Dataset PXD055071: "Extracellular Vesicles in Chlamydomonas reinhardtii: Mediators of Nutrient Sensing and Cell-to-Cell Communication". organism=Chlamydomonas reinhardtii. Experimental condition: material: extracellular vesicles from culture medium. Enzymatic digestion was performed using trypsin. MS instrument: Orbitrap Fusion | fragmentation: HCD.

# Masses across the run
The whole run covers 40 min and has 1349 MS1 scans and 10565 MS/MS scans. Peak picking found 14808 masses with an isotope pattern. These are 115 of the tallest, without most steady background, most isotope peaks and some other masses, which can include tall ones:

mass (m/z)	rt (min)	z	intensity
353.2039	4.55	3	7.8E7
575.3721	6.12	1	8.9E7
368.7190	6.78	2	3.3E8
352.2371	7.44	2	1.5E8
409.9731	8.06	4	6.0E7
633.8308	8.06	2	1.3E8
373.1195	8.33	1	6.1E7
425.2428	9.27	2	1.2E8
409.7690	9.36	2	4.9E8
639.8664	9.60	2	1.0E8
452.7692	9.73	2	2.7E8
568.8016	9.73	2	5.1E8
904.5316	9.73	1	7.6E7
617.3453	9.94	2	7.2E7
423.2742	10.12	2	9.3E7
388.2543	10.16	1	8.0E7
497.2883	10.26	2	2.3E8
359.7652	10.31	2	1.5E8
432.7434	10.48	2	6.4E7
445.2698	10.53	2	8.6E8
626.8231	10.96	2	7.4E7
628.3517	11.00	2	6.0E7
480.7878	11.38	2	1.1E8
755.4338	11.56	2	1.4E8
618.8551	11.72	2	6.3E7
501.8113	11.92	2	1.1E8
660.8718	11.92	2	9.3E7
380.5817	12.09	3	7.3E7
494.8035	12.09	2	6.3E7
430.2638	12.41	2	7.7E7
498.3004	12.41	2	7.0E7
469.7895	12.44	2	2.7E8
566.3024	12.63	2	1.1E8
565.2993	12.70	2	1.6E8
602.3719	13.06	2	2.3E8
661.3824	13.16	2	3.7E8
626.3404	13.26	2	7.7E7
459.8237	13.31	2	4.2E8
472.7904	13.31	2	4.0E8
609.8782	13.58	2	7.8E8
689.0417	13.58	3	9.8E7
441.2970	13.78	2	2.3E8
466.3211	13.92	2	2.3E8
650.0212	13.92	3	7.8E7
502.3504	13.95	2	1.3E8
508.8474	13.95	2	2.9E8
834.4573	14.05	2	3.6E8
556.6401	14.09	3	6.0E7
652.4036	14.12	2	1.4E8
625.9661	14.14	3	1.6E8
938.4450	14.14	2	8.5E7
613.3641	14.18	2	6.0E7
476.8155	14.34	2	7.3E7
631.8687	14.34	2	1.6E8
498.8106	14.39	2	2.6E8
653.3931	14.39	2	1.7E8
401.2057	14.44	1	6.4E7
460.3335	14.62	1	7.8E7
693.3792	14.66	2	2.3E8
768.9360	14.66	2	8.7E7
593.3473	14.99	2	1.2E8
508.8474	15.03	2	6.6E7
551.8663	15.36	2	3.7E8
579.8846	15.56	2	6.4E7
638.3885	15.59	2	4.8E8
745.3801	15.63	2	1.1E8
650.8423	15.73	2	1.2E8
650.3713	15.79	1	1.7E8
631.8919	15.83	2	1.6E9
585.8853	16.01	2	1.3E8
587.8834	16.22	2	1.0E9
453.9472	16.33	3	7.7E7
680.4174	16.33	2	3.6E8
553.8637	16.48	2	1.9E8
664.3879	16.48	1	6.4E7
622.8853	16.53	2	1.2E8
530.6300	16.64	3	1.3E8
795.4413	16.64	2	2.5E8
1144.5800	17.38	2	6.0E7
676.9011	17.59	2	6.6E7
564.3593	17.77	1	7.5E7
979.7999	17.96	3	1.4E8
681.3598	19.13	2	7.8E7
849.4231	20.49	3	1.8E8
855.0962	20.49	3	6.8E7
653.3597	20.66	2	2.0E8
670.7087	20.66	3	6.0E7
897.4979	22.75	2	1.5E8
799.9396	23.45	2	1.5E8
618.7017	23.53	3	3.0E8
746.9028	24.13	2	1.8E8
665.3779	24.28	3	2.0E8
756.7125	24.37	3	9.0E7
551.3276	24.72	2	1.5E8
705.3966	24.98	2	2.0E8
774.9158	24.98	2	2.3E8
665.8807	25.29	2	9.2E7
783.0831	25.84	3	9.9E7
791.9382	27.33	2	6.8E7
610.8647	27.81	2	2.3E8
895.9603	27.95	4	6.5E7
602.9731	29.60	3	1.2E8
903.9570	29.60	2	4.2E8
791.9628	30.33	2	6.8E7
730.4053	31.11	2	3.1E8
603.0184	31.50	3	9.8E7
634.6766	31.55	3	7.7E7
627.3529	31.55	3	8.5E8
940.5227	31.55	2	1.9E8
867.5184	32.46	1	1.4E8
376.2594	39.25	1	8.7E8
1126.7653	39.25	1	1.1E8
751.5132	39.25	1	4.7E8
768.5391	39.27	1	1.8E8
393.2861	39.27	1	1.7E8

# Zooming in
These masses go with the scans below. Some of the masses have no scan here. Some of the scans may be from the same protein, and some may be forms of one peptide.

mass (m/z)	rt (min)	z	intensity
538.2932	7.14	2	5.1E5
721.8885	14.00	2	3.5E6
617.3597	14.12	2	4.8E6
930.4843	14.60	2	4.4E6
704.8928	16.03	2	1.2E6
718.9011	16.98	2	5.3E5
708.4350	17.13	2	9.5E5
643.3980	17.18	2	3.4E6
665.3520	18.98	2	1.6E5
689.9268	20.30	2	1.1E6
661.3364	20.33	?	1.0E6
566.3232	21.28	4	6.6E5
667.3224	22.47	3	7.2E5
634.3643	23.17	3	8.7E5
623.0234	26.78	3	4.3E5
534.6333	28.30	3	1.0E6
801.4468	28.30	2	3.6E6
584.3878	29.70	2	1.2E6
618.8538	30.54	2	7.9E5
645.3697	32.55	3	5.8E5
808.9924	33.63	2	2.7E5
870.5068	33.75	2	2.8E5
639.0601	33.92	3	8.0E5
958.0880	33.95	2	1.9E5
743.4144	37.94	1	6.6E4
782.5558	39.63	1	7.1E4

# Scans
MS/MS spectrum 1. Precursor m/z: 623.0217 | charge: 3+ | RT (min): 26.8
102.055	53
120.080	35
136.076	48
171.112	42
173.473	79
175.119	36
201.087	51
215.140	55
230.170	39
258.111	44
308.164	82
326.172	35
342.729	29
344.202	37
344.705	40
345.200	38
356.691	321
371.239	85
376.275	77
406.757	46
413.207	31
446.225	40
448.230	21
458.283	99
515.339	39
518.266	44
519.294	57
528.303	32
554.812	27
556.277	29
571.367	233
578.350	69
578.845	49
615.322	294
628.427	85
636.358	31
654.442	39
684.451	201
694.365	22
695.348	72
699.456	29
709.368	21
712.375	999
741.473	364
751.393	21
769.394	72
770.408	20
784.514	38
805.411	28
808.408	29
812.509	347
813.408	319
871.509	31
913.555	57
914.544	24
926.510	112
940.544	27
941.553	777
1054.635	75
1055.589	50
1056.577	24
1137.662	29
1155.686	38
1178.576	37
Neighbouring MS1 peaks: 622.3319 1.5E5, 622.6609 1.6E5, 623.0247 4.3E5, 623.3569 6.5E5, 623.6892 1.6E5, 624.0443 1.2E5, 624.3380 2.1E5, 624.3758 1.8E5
Hits:
1. [TMT6plex]-DIILGAEITPPSQQR - 99%
Source protein: MPN domain-containing protein (CHLRE_01g016050v5, A0A2K3E5Q8)
Peak identities: {"175.119": "y1", "518.266": "y4", "615.322": "y5", "308.164": "y5^2", "712.375": "y6", "356.691": "y6^2", "926.510": "y8", "345.200": "b1", "458.283": "b2", "571.367": "b3", "684.451": "b4", "741.473": "b5", "812.509": "b6", "941.553": "b7", "1054.635": "b8", "1155.686": "b9", "694.365": "y6-18", "695.348": "y6-17", "784.514": "a6", "913.555": "a7", "171.112": "internal LG", "201.087": "internal AE", "215.140": "internal IT", "258.111": "internal GAE", "102.055": "imm. E", "230.170": "cleaved tag"}

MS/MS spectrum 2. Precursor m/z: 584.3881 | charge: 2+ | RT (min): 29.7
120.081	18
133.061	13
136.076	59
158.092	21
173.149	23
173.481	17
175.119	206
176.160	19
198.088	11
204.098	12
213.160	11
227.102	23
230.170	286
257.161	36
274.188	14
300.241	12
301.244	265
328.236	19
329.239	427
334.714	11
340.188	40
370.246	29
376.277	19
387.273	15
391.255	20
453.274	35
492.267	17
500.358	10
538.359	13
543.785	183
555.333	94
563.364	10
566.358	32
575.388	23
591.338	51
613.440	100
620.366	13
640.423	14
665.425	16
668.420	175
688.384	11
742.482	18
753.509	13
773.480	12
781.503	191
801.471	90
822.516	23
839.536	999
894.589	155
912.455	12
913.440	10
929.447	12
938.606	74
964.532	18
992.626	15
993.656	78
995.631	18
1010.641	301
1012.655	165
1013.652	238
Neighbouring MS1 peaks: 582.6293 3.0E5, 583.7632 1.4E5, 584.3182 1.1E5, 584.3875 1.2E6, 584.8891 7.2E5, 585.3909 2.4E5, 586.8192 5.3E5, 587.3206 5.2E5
Hits:
1. [TMT6plex]-VPEIILVR - 99%
Source protein: 60S ribosomal export protein NMD3 (CHLRE_15g640250v5, A0A2K3CWM0)
Peak identities: {"175.119": "y1", "274.188": "y2", "387.273": "y3", "500.358": "y4", "613.440": "y5", "742.482": "y6", "839.536": "y7", "329.239": "b1", "555.333": "b3", "668.420": "b4", "781.503": "b5", "894.589": "b6", "993.656": "b7", "158.092": "y1-17", "257.161": "y2-17", "370.246": "y3-17", "822.516": "y7-17", "301.244": "a1", "640.423": "a4", "753.509": "a5", "575.388": "prec-18^2", "213.160": "internal LV", "227.102": "internal PE", "340.188": "internal PEI", "453.274": "internal PEII", "566.358": "internal PEIIL", "665.425": "internal PEIILV", "230.170": "cleaved tag"}

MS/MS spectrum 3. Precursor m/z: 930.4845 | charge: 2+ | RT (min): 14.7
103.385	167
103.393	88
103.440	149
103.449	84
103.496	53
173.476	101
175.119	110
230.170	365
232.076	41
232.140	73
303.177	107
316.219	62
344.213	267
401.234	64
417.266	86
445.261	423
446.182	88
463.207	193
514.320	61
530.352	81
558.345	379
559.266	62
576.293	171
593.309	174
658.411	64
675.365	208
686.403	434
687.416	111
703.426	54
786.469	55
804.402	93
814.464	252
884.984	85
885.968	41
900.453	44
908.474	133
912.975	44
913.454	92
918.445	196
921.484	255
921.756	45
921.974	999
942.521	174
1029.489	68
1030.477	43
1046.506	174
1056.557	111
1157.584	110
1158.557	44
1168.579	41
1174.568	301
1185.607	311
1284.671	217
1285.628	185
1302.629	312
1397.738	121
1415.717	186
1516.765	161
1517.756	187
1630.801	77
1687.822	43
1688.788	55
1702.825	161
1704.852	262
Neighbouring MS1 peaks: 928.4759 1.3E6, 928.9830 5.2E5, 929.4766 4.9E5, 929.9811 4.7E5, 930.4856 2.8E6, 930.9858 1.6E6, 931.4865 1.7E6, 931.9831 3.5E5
Hits:
1. [TMT6plex]-NTLQQQNEVLC[Carbamidomethyl]AGR - 99%
Source protein: Cytoplasmic dynein 2 heavy chain 1 (DHC1B, Q9SMH5)
Peak identities: {"175.119": "y1", "232.140": "y2", "303.177": "y3", "463.207": "y4", "576.293": "y5", "675.365": "y6", "804.402": "y7", "918.445": "y8", "1046.506": "y9", "1174.568": "y10", "1302.629": "y11", "1415.717": "y12", "1516.765": "y13", "344.213": "b1", "445.261": "b2", "558.345": "b3", "686.403": "b4", "814.464": "b5", "942.521": "b6", "1056.557": "b7", "1185.607": "b8", "1284.671": "b9", "1397.738": "b10", "446.182": "y4-17", "559.266": "y5-17", "1029.489": "y9-17", "1168.579": "b8-17", "316.219": "a1", "417.266": "a2", "530.352": "a3", "658.411": "a4", "786.469": "a5", "921.484": "prec-18^2", "921.974": "prec-17^2", "232.076": "internal C[Carbamidomethyl]A", "230.170": "cleaved tag", "1517.756": "y13 13C"}

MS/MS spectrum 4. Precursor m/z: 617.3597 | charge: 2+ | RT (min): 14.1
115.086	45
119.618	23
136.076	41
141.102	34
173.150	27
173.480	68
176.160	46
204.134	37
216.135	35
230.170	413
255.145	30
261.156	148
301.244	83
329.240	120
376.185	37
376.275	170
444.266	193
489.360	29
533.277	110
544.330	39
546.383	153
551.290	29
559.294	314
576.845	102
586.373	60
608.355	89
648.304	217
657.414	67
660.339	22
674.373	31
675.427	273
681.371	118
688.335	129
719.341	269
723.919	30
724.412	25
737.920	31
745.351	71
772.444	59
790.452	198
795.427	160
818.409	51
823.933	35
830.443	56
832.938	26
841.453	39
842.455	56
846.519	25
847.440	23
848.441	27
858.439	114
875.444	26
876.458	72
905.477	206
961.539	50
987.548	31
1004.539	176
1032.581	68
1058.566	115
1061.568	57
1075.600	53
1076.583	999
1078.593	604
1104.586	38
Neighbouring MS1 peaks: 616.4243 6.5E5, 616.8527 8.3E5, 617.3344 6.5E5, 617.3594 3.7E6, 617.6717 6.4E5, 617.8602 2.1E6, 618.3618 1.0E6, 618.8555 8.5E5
Hits:
1. [TMT6plex]-VDDEGLK[TMT6plex] - 95%
Source protein: MPN domain-containing protein (CHLRE_01g016050v5, A0A2K3E5Q8)
Peak identities: {"376.275": "y1", "489.360": "y2", "546.383": "y3", "675.427": "y4", "790.452": "y5", "905.477": "y6", "329.240": "b1", "444.266": "b2", "559.294": "b3", "688.335": "b4", "745.351": "b5", "858.439": "b6", "657.414": "y4-18", "772.444": "y5-18", "301.244": "a1", "660.339": "a4", "830.443": "a6", "608.355": "prec-18^2", "230.170": "cleaved tag"}

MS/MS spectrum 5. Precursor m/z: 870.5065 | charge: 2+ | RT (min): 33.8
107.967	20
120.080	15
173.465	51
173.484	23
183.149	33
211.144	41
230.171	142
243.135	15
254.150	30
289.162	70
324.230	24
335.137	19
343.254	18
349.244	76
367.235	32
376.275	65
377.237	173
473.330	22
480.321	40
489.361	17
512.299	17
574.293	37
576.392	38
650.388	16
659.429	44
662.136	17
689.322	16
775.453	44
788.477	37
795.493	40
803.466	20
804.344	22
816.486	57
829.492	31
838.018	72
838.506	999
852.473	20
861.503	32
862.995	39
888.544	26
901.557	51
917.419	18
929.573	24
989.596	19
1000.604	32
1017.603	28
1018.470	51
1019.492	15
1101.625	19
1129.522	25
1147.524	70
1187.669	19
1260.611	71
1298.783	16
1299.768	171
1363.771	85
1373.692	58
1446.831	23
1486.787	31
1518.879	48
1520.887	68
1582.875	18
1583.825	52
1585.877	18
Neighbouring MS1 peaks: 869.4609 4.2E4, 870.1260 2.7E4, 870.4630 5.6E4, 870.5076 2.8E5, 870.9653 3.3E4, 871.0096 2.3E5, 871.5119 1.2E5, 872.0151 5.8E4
Hits:
1. [TMT6plex]-FPSTLLEM[Oxidation]SLK[TMT6plex] - 80%
2. anything else - 20%
Source protein: Cytoplasmic dynein 2 heavy chain 1 (DHC1B, Q9SMH5), if the peptide is right
Peak identities: {"376.275": "y1", "489.361": "y2", "576.392": "y3", "852.473": "y5", "1363.771": "y10", "377.237": "b1", "775.453": "b5", "888.544": "b6", "659.429": "y4-64", "788.477": "y5-64", "901.557": "y6-64", "1299.768": "y10-64", "349.244": "a1", "838.506": "prec-64^2", "861.503": "prec-18^2", "120.080": "imm. F", "230.171": "cleaved tag"}

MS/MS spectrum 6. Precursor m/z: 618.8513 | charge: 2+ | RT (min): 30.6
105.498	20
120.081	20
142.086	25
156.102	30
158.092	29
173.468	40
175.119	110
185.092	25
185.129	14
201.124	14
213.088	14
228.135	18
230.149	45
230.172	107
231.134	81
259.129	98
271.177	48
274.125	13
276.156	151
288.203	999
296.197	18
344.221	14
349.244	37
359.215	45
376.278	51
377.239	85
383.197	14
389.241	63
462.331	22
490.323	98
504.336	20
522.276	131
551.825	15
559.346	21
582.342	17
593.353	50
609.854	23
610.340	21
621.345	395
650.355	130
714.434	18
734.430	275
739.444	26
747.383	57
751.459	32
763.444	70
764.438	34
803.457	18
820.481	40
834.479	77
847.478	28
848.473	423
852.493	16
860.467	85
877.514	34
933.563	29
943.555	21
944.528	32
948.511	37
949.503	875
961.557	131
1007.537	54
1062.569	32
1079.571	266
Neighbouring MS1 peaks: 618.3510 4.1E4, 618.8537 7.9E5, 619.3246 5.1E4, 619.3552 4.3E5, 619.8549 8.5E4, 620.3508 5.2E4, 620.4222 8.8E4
Hits:
1. [TMT6plex]-FIC[Carbamidomethyl]IADLR - 99%
Source protein: MPN domain-containing protein (CHLRE_01g016050v5, A0A2K3E5Q8)
Peak identities: {"175.119": "y1", "288.203": "y2", "747.383": "y6", "860.467": "y7", "377.239": "b1", "490.323": "b2", "650.355": "b3", "763.444": "b4", "834.479": "b5", "949.503": "b6", "158.092": "y1-17", "271.177": "y2-17", "349.244": "a1", "462.331": "a2", "609.854": "prec-18^2", "610.340": "prec-17^2", "185.129": "internal IA", "120.081": "imm. F", "230.172": "cleaved tag"}

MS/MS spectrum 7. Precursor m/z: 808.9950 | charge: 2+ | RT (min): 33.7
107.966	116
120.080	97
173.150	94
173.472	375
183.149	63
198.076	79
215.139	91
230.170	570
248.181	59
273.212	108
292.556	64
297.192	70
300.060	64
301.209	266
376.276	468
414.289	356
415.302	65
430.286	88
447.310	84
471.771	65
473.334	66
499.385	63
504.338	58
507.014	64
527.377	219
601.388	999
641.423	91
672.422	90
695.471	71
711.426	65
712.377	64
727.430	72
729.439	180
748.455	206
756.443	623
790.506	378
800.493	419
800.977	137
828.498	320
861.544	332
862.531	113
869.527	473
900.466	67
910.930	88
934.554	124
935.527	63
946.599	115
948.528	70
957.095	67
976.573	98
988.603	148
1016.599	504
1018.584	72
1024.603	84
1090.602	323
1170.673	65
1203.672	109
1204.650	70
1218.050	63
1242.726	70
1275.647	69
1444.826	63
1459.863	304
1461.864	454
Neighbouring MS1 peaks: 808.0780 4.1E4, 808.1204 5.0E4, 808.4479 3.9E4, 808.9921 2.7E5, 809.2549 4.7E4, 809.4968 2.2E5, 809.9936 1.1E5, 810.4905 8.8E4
Hits:
1. [TMT6plex]-ALINDLFPGAK[TMT6plex] - 99%
Source protein: Cytoplasmic dynein 2 heavy chain 1 (DHC1B, Q9SMH5)
Peak identities: {"376.276": "y1", "447.310": "y2", "504.338": "y3", "601.388": "y4", "748.455": "y5", "861.544": "y6", "976.573": "y7", "1090.602": "y8", "1203.672": "y9", "301.209": "b1", "414.289": "b2", "527.377": "b3", "641.423": "b4", "756.443": "b5", "869.527": "b6", "1016.599": "b7", "1170.673": "b9", "430.286": "y2-17", "273.212": "a1", "499.385": "a3", "988.603": "a7", "800.493": "prec-17^2", "120.080": "imm. F", "230.170": "cleaved tag"}

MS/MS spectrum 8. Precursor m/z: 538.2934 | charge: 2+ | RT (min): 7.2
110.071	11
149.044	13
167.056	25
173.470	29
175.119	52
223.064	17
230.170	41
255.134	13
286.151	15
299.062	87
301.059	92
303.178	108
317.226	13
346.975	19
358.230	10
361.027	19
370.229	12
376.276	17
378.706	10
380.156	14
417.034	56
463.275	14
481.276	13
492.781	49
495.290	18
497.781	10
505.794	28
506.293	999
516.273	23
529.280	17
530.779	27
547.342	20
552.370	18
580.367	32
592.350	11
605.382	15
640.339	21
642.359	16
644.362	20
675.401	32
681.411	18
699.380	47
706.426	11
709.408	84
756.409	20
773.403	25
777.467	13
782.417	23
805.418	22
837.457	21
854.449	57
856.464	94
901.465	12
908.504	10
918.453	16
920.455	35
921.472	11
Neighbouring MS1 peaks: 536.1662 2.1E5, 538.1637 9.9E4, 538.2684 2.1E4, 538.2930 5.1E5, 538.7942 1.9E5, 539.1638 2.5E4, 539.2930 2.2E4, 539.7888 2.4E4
Hits:
1. [TMT6plex]-M[Oxidation]GPIEQR - 90%
Source protein: Cytoplasmic dynein 2 heavy chain 1 (DHC1B, Q9SMH5)
Peak identities: {"175.119": "y1", "303.178": "y2", "642.359": "y5", "699.380": "y6", "644.362": "b4", "773.403": "b5", "901.465": "b6", "286.151": "y2-17", "370.229": "b2-64", "580.367": "b4-64", "709.408": "b5-64", "506.293": "prec-64^2", "230.170": "cleaved tag"}

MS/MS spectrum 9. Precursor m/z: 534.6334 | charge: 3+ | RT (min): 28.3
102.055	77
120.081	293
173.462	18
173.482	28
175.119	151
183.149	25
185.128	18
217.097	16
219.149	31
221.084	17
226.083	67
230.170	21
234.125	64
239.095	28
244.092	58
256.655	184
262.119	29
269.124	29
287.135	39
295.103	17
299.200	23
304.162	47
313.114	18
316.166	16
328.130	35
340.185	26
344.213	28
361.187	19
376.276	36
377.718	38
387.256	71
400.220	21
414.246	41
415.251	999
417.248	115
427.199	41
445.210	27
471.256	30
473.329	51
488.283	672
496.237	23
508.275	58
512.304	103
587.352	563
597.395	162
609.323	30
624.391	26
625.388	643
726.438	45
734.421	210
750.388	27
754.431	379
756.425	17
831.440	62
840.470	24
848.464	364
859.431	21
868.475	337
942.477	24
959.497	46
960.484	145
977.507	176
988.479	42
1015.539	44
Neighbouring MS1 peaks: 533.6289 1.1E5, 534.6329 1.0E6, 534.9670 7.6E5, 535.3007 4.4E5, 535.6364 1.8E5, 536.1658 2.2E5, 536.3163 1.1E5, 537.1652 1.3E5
Hits:
1. [TMT6plex]-GGAPIENFVALER - 99%
Source protein: Cytoplasmic dynein 2 heavy chain 1 (DHC1B, Q9SMH5)
Peak identities: {"175.119": "y1", "304.162": "y2", "417.248": "y3", "488.283": "y4", "587.352": "y5", "734.421": "y6", "848.464": "y7", "977.507": "y8", "344.213": "b2", "415.251": "b3", "512.304": "b4", "625.388": "b5", "754.431": "b6", "868.475": "b7", "1015.539": "b8", "287.135": "y2-17", "400.220": "y3-17", "471.256": "y4-17", "831.440": "y7-17", "959.497": "y8-18", "960.484": "y8-17", "387.256": "a3", "597.395": "a5", "726.438": "a6", "185.128": "internal AL", "226.083": "internal EN-18", "234.125": "internal NF-28", "244.092": "internal EN", "262.119": "internal NF", "340.185": "internal PIE", "361.187": "internal NFV", "102.055": "imm. E", "120.081": "imm. F", "230.170": "cleaved tag"}

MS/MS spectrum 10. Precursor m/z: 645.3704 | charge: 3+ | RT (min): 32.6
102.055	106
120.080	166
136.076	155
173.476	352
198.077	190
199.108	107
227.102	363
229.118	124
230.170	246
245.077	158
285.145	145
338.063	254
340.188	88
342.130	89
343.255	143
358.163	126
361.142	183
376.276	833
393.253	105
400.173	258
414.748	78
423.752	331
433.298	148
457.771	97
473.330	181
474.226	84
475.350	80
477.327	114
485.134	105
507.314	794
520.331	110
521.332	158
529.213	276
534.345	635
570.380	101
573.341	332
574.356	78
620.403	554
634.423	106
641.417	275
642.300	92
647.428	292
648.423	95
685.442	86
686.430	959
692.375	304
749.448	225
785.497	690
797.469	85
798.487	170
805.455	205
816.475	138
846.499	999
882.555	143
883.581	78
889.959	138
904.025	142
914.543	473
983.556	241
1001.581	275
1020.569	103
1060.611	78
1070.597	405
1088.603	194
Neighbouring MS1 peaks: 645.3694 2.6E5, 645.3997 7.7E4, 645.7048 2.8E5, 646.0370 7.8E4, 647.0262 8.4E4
Hits:
1. [TMT6plex]-LTELVESSPELMK[TMT6plex] - 99%
Source protein: Cytoplasmic dynein 2 heavy chain 1 (DHC1B, Q9SMH5)
Peak identities: {"376.276": "y1", "507.314": "y2", "620.403": "y3", "749.448": "y4", "846.499": "y5", "423.752": "y5^2", "1020.569": "y7", "343.255": "b1", "573.341": "b3", "686.430": "b4", "785.497": "b5", "914.543": "b6", "1001.581": "b7", "1088.603": "b8", "414.748": "y5-18^2", "983.556": "b7-18", "1070.597": "b8-18", "1060.611": "a8", "199.108": "internal PE-28", "227.102": "internal PE", "229.118": "internal VE", "340.188": "internal PEL", "102.055": "imm. E", "230.170": "cleaved tag"}

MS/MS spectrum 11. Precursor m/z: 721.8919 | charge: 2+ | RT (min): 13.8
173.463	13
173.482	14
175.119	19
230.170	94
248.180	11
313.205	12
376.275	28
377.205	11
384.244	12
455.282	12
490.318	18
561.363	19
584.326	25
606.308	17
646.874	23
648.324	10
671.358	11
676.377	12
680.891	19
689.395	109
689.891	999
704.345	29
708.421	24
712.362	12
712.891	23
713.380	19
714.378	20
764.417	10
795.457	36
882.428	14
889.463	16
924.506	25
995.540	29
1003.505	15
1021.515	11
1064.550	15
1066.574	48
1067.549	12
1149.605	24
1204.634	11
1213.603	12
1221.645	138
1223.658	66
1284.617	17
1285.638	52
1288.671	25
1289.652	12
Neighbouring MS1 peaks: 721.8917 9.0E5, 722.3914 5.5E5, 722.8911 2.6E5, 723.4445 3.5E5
Hits:
1. [TMT6plex]-M[Oxidation]AAESFANK[TMT6plex] - 90%
Source protein: MPN domain-containing protein (CHLRE_01g016050v5, A0A2K3E5Q8)
Peak identities: {"376.275": "y1", "490.318": "y2", "561.363": "y3", "708.421": "y4", "795.457": "y5", "924.506": "y6", "995.540": "y7", "1066.574": "y8", "377.205": "b1", "648.324": "b4", "882.428": "b6", "384.244": "b2-64", "455.282": "b3-64", "584.326": "b4-64", "671.358": "b5-64", "889.463": "b7-64", "1003.505": "b8-64", "689.891": "prec-64^2", "712.891": "prec-18^2", "713.380": "prec-17^2", "230.170": "cleaved tag"}

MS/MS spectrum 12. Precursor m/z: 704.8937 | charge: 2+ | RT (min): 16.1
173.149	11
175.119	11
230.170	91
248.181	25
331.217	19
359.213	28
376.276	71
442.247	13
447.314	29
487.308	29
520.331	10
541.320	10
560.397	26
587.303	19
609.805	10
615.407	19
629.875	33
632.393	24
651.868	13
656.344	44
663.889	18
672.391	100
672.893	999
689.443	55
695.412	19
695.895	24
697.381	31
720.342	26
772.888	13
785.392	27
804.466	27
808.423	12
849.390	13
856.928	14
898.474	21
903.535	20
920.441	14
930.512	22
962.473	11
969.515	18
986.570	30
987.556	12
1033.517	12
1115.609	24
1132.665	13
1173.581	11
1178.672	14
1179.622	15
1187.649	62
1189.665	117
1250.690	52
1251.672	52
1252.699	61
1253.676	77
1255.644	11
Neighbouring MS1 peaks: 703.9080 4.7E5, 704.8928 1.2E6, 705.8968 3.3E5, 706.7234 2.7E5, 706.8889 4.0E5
Hits:
1. [TMT6plex]-EM[Oxidation]VDELAK[TMT6plex] - 90%
Source protein: Cytoplasmic dynein 2 heavy chain 1 (DHC1B, Q9SMH5)
Peak identities: {"376.276": "y1", "447.314": "y2", "560.397": "y3", "689.443": "y4", "804.466": "y5", "903.535": "y6", "359.213": "b1", "720.342": "b4", "849.390": "b5", "962.473": "b6", "1033.517": "b7", "986.570": "y7-64", "442.247": "b2-64", "541.320": "b3-64", "587.303": "b3-18", "656.344": "b4-64", "785.392": "b5-64", "898.474": "b6-64", "969.515": "b7-64", "331.217": "a1", "672.893": "prec-64^2", "695.895": "prec-18^2", "230.170": "cleaved tag"}

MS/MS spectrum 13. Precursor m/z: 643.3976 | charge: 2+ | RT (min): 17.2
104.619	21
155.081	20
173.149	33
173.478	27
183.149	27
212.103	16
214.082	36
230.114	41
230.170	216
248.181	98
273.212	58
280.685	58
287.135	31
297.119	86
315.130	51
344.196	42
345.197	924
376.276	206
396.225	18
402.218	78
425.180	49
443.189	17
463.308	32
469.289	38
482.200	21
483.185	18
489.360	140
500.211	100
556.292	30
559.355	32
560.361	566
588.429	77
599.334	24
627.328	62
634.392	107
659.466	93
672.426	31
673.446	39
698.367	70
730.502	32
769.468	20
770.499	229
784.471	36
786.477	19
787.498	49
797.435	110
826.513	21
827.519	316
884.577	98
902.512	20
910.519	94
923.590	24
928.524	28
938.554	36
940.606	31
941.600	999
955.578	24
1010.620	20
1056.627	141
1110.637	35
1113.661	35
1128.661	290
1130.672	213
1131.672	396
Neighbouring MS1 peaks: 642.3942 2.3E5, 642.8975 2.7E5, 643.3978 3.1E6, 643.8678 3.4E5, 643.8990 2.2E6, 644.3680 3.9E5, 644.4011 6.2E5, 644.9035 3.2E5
Hits:
1. [TMT6plex]-DGPQAVIK[TMT6plex] - 60%
2. [TMT6plex]-DGPAQVIK[TMT6plex] - 15%
3. anything else - 25%
Peak identities, taking the likeliest candidate: {"376.276": "y1", "489.360": "y2", "588.429": "y3", "659.466": "y4", "884.577": "y6", "941.600": "y7", "345.197": "b1", "402.218": "b2", "627.328": "b4", "698.367": "b5", "797.435": "b6", "910.519": "b7", "770.499": "y5-17", "599.334": "a4", "634.392": "prec-18^2", "155.081": "internal GP", "396.225": "internal PQAV", "230.170": "cleaved tag"}

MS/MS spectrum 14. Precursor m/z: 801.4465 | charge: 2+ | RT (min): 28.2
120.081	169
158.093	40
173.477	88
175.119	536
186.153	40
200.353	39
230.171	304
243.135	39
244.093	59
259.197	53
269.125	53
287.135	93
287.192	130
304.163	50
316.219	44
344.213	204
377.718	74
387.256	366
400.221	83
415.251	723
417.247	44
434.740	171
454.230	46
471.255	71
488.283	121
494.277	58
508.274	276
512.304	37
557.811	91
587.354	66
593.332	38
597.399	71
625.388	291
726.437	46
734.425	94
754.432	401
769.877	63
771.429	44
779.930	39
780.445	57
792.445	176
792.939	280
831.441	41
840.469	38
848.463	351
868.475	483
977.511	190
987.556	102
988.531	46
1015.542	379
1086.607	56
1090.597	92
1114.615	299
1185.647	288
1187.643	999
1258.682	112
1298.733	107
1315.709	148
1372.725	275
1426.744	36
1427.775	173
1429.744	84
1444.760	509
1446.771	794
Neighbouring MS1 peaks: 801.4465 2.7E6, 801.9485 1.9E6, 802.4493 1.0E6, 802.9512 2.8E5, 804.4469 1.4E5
The same neutral mass as scan 9, at another charge and at about the same time. Shared peaks include scan 9's y1, y2, y3, y4, y5, y6, y7 and y8.
Hits:
1. [TMT6plex]-GGAPIENFVALER - 99%
Source protein: Cytoplasmic dynein 2 heavy chain 1 (DHC1B, Q9SMH5)
Peak identities: {"175.119": "y1", "304.163": "y2", "417.247": "y3", "488.283": "y4", "587.354": "y5", "734.425": "y6", "848.463": "y7", "977.511": "y8", "1090.597": "y9", "1187.643": "y10", "1258.682": "y11", "1315.709": "y12", "287.192": "b1", "344.213": "b2", "415.251": "b3", "512.304": "b4", "625.388": "b5", "754.432": "b6", "868.475": "b7", "1015.542": "b8", "1114.615": "b9", "1185.647": "b10", "1298.733": "b11", "1427.775": "b12", "158.093": "y1-17", "287.135": "y2-17", "400.221": "y3-17", "471.255": "y4-17", "831.441": "y7-17", "259.197": "a1", "316.219": "a2", "387.256": "a3", "726.437": "a6", "792.445": "prec-18^2", "792.939": "prec-17^2", "243.135": "internal IE", "244.093": "internal EN", "454.230": "internal PIEN", "120.081": "imm. F", "230.171": "cleaved tag"}

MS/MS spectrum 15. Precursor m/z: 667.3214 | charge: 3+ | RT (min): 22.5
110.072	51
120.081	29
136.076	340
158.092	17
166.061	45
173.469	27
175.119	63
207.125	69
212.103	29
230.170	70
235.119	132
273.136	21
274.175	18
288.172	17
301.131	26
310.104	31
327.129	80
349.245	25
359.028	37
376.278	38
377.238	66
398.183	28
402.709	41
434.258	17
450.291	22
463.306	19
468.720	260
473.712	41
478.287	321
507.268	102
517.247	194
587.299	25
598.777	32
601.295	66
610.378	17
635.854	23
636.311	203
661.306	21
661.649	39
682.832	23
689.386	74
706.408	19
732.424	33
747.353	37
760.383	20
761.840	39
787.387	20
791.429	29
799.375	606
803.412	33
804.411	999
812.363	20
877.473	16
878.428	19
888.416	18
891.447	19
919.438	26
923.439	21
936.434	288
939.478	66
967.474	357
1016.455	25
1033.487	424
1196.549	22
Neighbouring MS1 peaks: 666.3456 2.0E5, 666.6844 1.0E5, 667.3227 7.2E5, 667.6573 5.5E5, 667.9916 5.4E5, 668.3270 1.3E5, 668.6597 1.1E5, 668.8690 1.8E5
Hits:
1. [TMT6plex]-FTPNDYPHYEFNAR - 99%
Source protein: Cytoplasmic dynein 2 heavy chain 1 (DHC1B, Q9SMH5)
Peak identities: {"175.119": "y1", "507.268": "y4", "636.311": "y5", "799.375": "y6", "936.434": "y7", "468.720": "y7^2", "1033.487": "y8", "517.247": "y8^2", "1196.549": "y9", "598.777": "y9^2", "761.840": "y12^2", "812.363": "y13^2", "377.238": "b1", "478.287": "b2", "689.386": "b4", "804.411": "b5", "967.474": "b6", "601.295": "b8^2", "682.832": "b9^2", "747.353": "b10^2", "158.092": "y1-17", "1016.455": "y8-17", "787.387": "b5-17", "349.245": "a1", "450.291": "a2", "939.478": "a6", "661.649": "prec-17^3", "207.125": "internal PH-28", "212.103": "internal PN", "235.119": "internal PH", "273.136": "internal HY-28", "301.131": "internal HY", "327.129": "internal PND", "398.183": "internal YPH", "110.072": "imm. H", "120.081": "imm. F", "136.076": "imm. Y", "230.170": "cleaved tag"}

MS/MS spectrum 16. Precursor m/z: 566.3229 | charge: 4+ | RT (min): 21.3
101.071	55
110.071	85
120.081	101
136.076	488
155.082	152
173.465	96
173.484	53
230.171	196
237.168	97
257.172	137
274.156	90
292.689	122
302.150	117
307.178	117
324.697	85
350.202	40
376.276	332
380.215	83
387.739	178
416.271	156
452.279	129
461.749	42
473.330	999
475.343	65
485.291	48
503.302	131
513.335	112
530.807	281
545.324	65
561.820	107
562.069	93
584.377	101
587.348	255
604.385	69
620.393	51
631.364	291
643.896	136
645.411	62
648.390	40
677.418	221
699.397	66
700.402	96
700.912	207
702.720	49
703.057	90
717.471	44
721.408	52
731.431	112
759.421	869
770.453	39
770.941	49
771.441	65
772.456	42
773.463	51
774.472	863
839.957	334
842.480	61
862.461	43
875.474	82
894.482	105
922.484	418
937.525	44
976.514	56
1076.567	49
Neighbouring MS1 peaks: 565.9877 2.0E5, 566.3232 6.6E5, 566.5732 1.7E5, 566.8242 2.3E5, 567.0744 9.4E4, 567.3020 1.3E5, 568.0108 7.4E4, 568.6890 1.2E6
Hits:
1. [TMT6plex]-GSVK[TMT6plex]DDIINYDAHK[TMT6plex] - 99%
Source protein: Cytoplasmic dynein 2 heavy chain 1 (DHC1B, Q9SMH5)
Peak identities: {"376.276": "y1", "513.335": "y2", "257.172": "y2^2", "584.377": "y3", "292.689": "y3^2", "699.397": "y4", "350.202": "y4^2", "862.461": "y5", "976.514": "y6", "530.807": "b6^2", "587.348": "b7^2", "643.896": "b8^2", "700.912": "b9^2", "839.957": "b11^2", "875.474": "b12^2", "561.820": "prec-18^4", "562.069": "prec-17^4", "110.071": "imm. H", "136.076": "imm. Y", "230.171": "cleaved tag"}

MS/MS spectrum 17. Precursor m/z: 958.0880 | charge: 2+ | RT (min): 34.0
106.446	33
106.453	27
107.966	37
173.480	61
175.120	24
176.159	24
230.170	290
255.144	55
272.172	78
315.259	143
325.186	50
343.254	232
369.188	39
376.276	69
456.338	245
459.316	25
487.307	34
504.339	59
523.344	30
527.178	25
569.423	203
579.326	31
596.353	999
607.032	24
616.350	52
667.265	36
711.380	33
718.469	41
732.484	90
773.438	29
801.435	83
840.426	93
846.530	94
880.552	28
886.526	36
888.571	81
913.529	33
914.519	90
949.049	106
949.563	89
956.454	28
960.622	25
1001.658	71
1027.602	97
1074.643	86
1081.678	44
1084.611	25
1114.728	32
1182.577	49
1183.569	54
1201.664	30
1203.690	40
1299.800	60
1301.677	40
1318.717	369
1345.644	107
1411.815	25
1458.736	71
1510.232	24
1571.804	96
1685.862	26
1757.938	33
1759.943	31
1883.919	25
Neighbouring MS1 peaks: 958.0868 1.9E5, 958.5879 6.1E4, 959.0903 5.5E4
Hits:
1. [TMT6plex]-SGLEGQLLGLTLQK[TMT6plex] - 99%
Source protein: Cytoplasmic dynein 2 heavy chain 1 (DHC1B, Q9SMH5)
Peak identities: {"376.276": "y1", "504.339": "y2", "718.469": "y4", "888.571": "y6", "1001.658": "y7", "1114.728": "y8", "1299.800": "y10", "487.307": "b3", "616.350": "b4", "801.435": "b6", "914.519": "b7", "1027.602": "b8", "1084.611": "b9", "1411.815": "b12", "459.316": "a3", "773.438": "a6", "949.563": "prec-17^2", "230.170": "cleaved tag"}

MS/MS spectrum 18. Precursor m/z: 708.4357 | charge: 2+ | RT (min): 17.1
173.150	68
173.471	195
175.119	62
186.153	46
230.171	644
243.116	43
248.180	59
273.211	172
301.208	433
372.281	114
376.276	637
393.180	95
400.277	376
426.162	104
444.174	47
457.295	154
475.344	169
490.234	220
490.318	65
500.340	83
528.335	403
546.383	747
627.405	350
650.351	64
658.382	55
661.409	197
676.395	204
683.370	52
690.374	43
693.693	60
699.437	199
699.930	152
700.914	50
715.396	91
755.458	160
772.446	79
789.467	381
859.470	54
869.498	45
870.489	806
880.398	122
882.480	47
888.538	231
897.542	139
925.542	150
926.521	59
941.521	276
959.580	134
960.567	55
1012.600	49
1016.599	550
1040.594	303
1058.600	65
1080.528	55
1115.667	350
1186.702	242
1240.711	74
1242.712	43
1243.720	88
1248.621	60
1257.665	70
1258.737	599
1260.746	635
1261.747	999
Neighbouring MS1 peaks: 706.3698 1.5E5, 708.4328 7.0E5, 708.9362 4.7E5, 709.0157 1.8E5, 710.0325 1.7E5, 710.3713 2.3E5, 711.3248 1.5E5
Hits:
1. [TMT6plex]-AVGAVQDAVK[TMT6plex] - 99%
Source protein: Ysc84 actin-binding domain-containing protein (CHLRE_12g541600v5, A8IYW5)
Peak identities: {"376.276": "y1", "475.344": "y2", "546.383": "y3", "661.409": "y4", "789.467": "y5", "888.538": "y6", "959.580": "y7", "1016.599": "y8", "1115.667": "y9", "301.208": "b1", "400.277": "b2", "457.295": "b3", "528.335": "b4", "627.405": "b5", "755.458": "b6", "870.489": "b7", "941.521": "b8", "1040.594": "b9", "772.446": "y5-17", "273.211": "a1", "372.281": "a2", "500.340": "a4", "1012.600": "a9", "699.437": "prec-18^2", "230.171": "cleaved tag"}

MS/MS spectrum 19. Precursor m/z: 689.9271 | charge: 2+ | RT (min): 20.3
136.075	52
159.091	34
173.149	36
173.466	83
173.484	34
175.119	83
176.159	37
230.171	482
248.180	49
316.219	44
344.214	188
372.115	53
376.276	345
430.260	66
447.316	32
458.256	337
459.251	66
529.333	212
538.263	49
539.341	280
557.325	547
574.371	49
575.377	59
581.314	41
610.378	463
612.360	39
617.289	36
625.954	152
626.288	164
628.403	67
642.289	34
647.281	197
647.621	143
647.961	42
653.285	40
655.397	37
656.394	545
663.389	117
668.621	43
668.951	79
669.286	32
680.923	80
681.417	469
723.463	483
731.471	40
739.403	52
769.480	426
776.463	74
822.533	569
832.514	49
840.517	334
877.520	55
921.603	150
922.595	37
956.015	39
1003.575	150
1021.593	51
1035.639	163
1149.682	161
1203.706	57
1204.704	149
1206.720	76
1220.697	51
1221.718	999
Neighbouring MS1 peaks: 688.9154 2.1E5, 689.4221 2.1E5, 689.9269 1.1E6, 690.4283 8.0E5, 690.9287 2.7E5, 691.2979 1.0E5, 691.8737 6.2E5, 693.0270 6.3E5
Hits:
1. [TMT6plex]-NNVVIAYK[TMT6plex] - 99%
Source protein: MPN domain-containing protein (CHLRE_01g016050v5, A0A2K3E5Q8)
Peak identities: {"376.276": "y1", "539.341": "y2", "610.378": "y3", "723.463": "y4", "822.533": "y5", "921.603": "y6", "1035.639": "y7", "344.214": "b1", "458.256": "b2", "557.325": "b3", "656.394": "b4", "769.480": "b5", "840.517": "b6", "1003.575": "b7", "316.219": "a1", "430.260": "a2", "529.333": "a3", "628.403": "a4", "680.923": "prec-18^2", "681.417": "prec-17^2", "136.075": "imm. Y", "230.171": "cleaved tag"}

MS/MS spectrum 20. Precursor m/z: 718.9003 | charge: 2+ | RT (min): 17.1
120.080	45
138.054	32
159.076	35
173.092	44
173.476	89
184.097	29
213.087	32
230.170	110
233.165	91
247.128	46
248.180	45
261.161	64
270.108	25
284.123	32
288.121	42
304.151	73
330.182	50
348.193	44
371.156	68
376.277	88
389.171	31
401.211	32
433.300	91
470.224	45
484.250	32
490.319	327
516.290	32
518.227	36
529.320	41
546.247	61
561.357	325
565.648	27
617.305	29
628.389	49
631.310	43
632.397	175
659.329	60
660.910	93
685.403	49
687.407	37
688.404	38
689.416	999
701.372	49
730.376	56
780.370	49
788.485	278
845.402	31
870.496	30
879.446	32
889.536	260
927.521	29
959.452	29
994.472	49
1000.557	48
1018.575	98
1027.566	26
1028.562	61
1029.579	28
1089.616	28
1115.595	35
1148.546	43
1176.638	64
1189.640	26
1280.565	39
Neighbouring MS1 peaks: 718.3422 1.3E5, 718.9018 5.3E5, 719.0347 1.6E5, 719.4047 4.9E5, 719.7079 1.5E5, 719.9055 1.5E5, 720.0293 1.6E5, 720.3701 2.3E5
Hits:
1. LFSAETVGAAGGK[TMT6plex] - 99%
Source protein: Cytoplasmic dynein 2 heavy chain 1 (DHC1B, Q9SMH5)
Peak identities: {"376.277": "y1", "433.300": "y2", "490.319": "y3", "561.357": "y4", "632.397": "y5", "689.416": "y6", "788.485": "y7", "889.536": "y8", "1018.575": "y9", "1089.616": "y10", "1176.638": "y11", "261.161": "b2", "348.193": "b3", "1000.557": "y9-18", "330.182": "b3-18", "631.310": "b6-18", "730.376": "b7-18", "233.165": "a2", "159.076": "internal SA", "270.108": "internal SAE-18", "288.121": "internal SAE", "389.171": "internal SAET", "120.080": "imm. F", "230.170": "cleaved tag"}

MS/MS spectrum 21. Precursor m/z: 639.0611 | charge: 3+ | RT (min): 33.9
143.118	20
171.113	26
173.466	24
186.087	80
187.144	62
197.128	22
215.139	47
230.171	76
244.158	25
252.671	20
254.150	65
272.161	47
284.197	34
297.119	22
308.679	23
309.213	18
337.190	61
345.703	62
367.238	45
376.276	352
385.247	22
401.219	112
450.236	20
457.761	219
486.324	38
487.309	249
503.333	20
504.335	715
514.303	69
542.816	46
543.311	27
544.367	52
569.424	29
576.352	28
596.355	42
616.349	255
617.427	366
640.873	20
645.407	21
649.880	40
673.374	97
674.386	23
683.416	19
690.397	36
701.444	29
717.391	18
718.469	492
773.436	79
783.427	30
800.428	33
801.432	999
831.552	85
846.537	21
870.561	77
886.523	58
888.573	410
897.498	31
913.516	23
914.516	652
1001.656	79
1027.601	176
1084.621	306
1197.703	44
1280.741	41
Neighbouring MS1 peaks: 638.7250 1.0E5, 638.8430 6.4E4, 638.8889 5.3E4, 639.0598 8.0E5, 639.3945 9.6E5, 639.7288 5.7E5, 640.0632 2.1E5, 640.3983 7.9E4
Same neutral mass as scan 17, at another charge and at about the same time. Recurring here: that scan's b7, b8, b9, y1, y2, y4, y6 and y7.
Hits:
1. [TMT6plex]-SGLEGQLLGLTLQK[TMT6plex] - 99%
Source protein: Cytoplasmic dynein 2 heavy chain 1 (DHC1B, Q9SMH5)
Peak identities: {"376.276": "y1", "504.335": "y2", "252.671": "y2^2", "309.213": "y3^2", "718.469": "y4", "831.552": "y5", "888.573": "y6", "1001.656": "y7", "487.309": "b3", "616.349": "b4", "673.374": "b5", "801.432": "b6", "914.516": "b7", "1027.601": "b8", "1084.621": "b9", "1197.703": "b10", "486.324": "y2-18", "244.158": "y2-17^2", "701.444": "y4-17", "870.561": "y6-18", "783.427": "b6-18", "1280.741": "b11-18", "773.436": "a6", "886.523": "a7", "143.118": "internal GL-28", "171.113": "internal GL", "186.087": "internal GQ", "187.144": "internal LT-28", "197.128": "internal LT-18", "215.139": "internal LT", "254.150": "internal GLT-18", "272.161": "internal GLT", "284.197": "internal LLG", "385.247": "internal LGLT", "230.171": "cleaved tag"}

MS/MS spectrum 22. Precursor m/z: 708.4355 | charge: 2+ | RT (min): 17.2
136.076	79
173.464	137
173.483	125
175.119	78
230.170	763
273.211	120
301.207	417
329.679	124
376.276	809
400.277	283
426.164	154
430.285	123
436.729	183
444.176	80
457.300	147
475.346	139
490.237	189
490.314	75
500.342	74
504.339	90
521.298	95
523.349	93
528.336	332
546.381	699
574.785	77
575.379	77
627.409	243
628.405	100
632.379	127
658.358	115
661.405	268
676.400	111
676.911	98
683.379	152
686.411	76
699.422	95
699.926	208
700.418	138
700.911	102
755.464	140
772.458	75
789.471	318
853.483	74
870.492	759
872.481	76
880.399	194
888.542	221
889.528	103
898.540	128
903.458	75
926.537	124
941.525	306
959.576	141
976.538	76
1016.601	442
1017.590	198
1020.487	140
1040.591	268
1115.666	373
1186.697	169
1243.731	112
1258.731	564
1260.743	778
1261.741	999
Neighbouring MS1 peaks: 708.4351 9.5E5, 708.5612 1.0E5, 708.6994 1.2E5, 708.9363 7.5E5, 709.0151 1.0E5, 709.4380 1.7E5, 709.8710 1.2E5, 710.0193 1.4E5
The same precursor as scan 18 and at about the same time. The peaks in common include that scan's y2, y3, y4, y5, y6, y7, y8 and y9.
Hits:
1. [TMT6plex]-AVGAVQDAVK[TMT6plex] - 99%
Source protein: Ysc84 actin-binding domain-containing protein (CHLRE_12g541600v5, A8IYW5)
Peak identities: {"376.276": "y1", "475.346": "y2", "546.381": "y3", "661.405": "y4", "789.471": "y5", "888.542": "y6", "959.576": "y7", "1016.601": "y8", "1115.666": "y9", "301.207": "b1", "400.277": "b2", "457.300": "b3", "528.336": "b4", "627.409": "b5", "755.464": "b6", "870.492": "b7", "941.525": "b8", "1040.591": "b9", "273.211": "a1", "500.342": "a4", "699.422": "prec-18^2", "699.926": "prec-17^2", "230.170": "cleaved tag"}

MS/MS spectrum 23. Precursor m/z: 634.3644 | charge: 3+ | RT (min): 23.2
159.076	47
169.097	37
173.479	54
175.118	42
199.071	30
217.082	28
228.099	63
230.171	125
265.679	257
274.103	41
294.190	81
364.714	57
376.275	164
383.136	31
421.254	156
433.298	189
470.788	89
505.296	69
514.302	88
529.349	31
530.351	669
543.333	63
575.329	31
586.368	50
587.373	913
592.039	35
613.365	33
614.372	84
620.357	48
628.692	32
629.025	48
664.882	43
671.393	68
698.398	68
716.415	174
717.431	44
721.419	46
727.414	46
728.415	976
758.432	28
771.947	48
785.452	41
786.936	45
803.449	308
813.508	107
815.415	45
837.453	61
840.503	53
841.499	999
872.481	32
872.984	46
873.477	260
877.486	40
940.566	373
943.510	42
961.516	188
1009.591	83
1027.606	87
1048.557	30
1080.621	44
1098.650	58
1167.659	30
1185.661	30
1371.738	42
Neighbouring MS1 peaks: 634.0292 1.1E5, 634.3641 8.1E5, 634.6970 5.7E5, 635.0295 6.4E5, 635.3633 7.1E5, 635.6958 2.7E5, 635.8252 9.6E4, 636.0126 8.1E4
Hits:
1. [TMT6plex]-LAEAGGLVSASEGPGK[TMT6plex] - 99%
Source protein: C-CAP/cofactor C-like domain-containing protein (CHLRE_03g205750v5, A0A2K3DZ21)
Peak identities: {"376.275": "y1", "433.298": "y2", "530.351": "y3", "265.679": "y3^2", "587.373": "y4", "294.190": "y4^2", "716.415": "y5", "803.449": "y6", "961.516": "y8", "543.333": "b3", "614.372": "b4", "671.393": "b5", "728.415": "b6", "841.499": "b7", "940.566": "b8", "1027.606": "b9", "1185.661": "b11", "1371.738": "b13", "698.398": "y5-18", "943.510": "y8-18", "1009.591": "b9-18", "1080.621": "b10-18", "1167.659": "b11-18", "813.508": "a7", "628.692": "prec-17^3", "159.076": "internal SA", "199.071": "internal SE-18", "217.082": "internal SE", "274.103": "internal SEG", "230.171": "cleaved tag", "629.025": "prec-17^3 13C"}

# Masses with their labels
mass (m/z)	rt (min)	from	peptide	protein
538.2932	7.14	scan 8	[TMT6plex]-M[Oxidation]GPIEQR	DHC1B
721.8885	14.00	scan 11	[TMT6plex]-M[Oxidation]AAESFANK[TMT6plex]	MPN domain-containing protein (A0A2K3E5Q8)
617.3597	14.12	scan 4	[TMT6plex]-VDDEGLK[TMT6plex]	MPN domain-containing protein (A0A2K3E5Q8)
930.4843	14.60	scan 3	[TMT6plex]-NTLQQQNEVLC[Carbamidomethyl]AGR	DHC1B
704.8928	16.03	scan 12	[TMT6plex]-EM[Oxidation]VDELAK[TMT6plex]	DHC1B
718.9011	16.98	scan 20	LFSAETVGAAGGK[TMT6plex]	DHC1B
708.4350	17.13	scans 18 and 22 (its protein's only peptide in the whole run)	[TMT6plex]-AVGAVQDAVK[TMT6plex]	Ysc84 actin-binding domain-containing protein (A8IYW5) (rests on one peptide)
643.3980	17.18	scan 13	[TMT6plex]-DGPQAVIK[TMT6plex] (uncertain)	-
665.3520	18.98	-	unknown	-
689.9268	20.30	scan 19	[TMT6plex]-NNVVIAYK[TMT6plex]	MPN domain-containing protein (A0A2K3E5Q8)
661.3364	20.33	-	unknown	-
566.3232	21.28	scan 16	[TMT6plex]-GSVK[TMT6plex]DDIINYDAHK[TMT6plex]	DHC1B
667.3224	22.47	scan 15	[TMT6plex]-FTPNDYPHYEFNAR	DHC1B
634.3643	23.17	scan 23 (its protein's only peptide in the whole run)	[TMT6plex]-LAEAGGLVSASEGPGK[TMT6plex]	C-CAP/cofactor C-like domain-containing protein (A0A2K3DZ21) (rests on one peptide)
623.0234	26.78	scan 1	[TMT6plex]-DIILGAEITPPSQQR	MPN domain-containing protein (A0A2K3E5Q8)
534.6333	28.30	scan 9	[TMT6plex]-GGAPIENFVALER	DHC1B
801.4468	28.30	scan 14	[TMT6plex]-GGAPIENFVALER	DHC1B
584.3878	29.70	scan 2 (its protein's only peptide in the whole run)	[TMT6plex]-VPEIILVR	60S ribosomal export protein NMD3 (A0A2K3CWM0) (rests on one peptide)
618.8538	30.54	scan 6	[TMT6plex]-FIC[Carbamidomethyl]IADLR	MPN domain-containing protein (A0A2K3E5Q8)
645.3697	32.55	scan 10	[TMT6plex]-LTELVESSPELMK[TMT6plex]	DHC1B
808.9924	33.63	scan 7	[TMT6plex]-ALINDLFPGAK[TMT6plex]	DHC1B
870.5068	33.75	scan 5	[TMT6plex]-FPSTLLEM[Oxidation]SLK[TMT6plex] (uncertain)	DHC1B, if the peptide is right
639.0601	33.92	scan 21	[TMT6plex]-SGLEGQLLGLTLQK[TMT6plex]	DHC1B
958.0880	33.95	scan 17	[TMT6plex]-SGLEGQLLGLTLQK[TMT6plex]	DHC1B
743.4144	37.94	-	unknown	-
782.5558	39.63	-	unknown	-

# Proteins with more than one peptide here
- Scans 1, 4, 6, 11 and 19: 5 peptides of MPN domain-containing protein (CHLRE_01g016050v5, A0A2K3E5Q8). These scans cover residues 1077-1084, 1266-1274, 1296-1302, 2073-2087 and 2178-2185 of its 2398 residues.
- Scans 3, 7, 8, 9, 10, 12, 14, 15, 16, 17, 20 and 21: 10 peptides of Cytoplasmic dynein 2 heavy chain 1 (DHC1B, Q9SMH5). These scans cover residues 366-373, 419-425, 1572-1585, 1975-1985, 2523-2536, 2851-2863, 3057-3070, 3416-3429, 3959-3971 and 4084-4096 of its 4334 residues. Scan 5 may belong here too.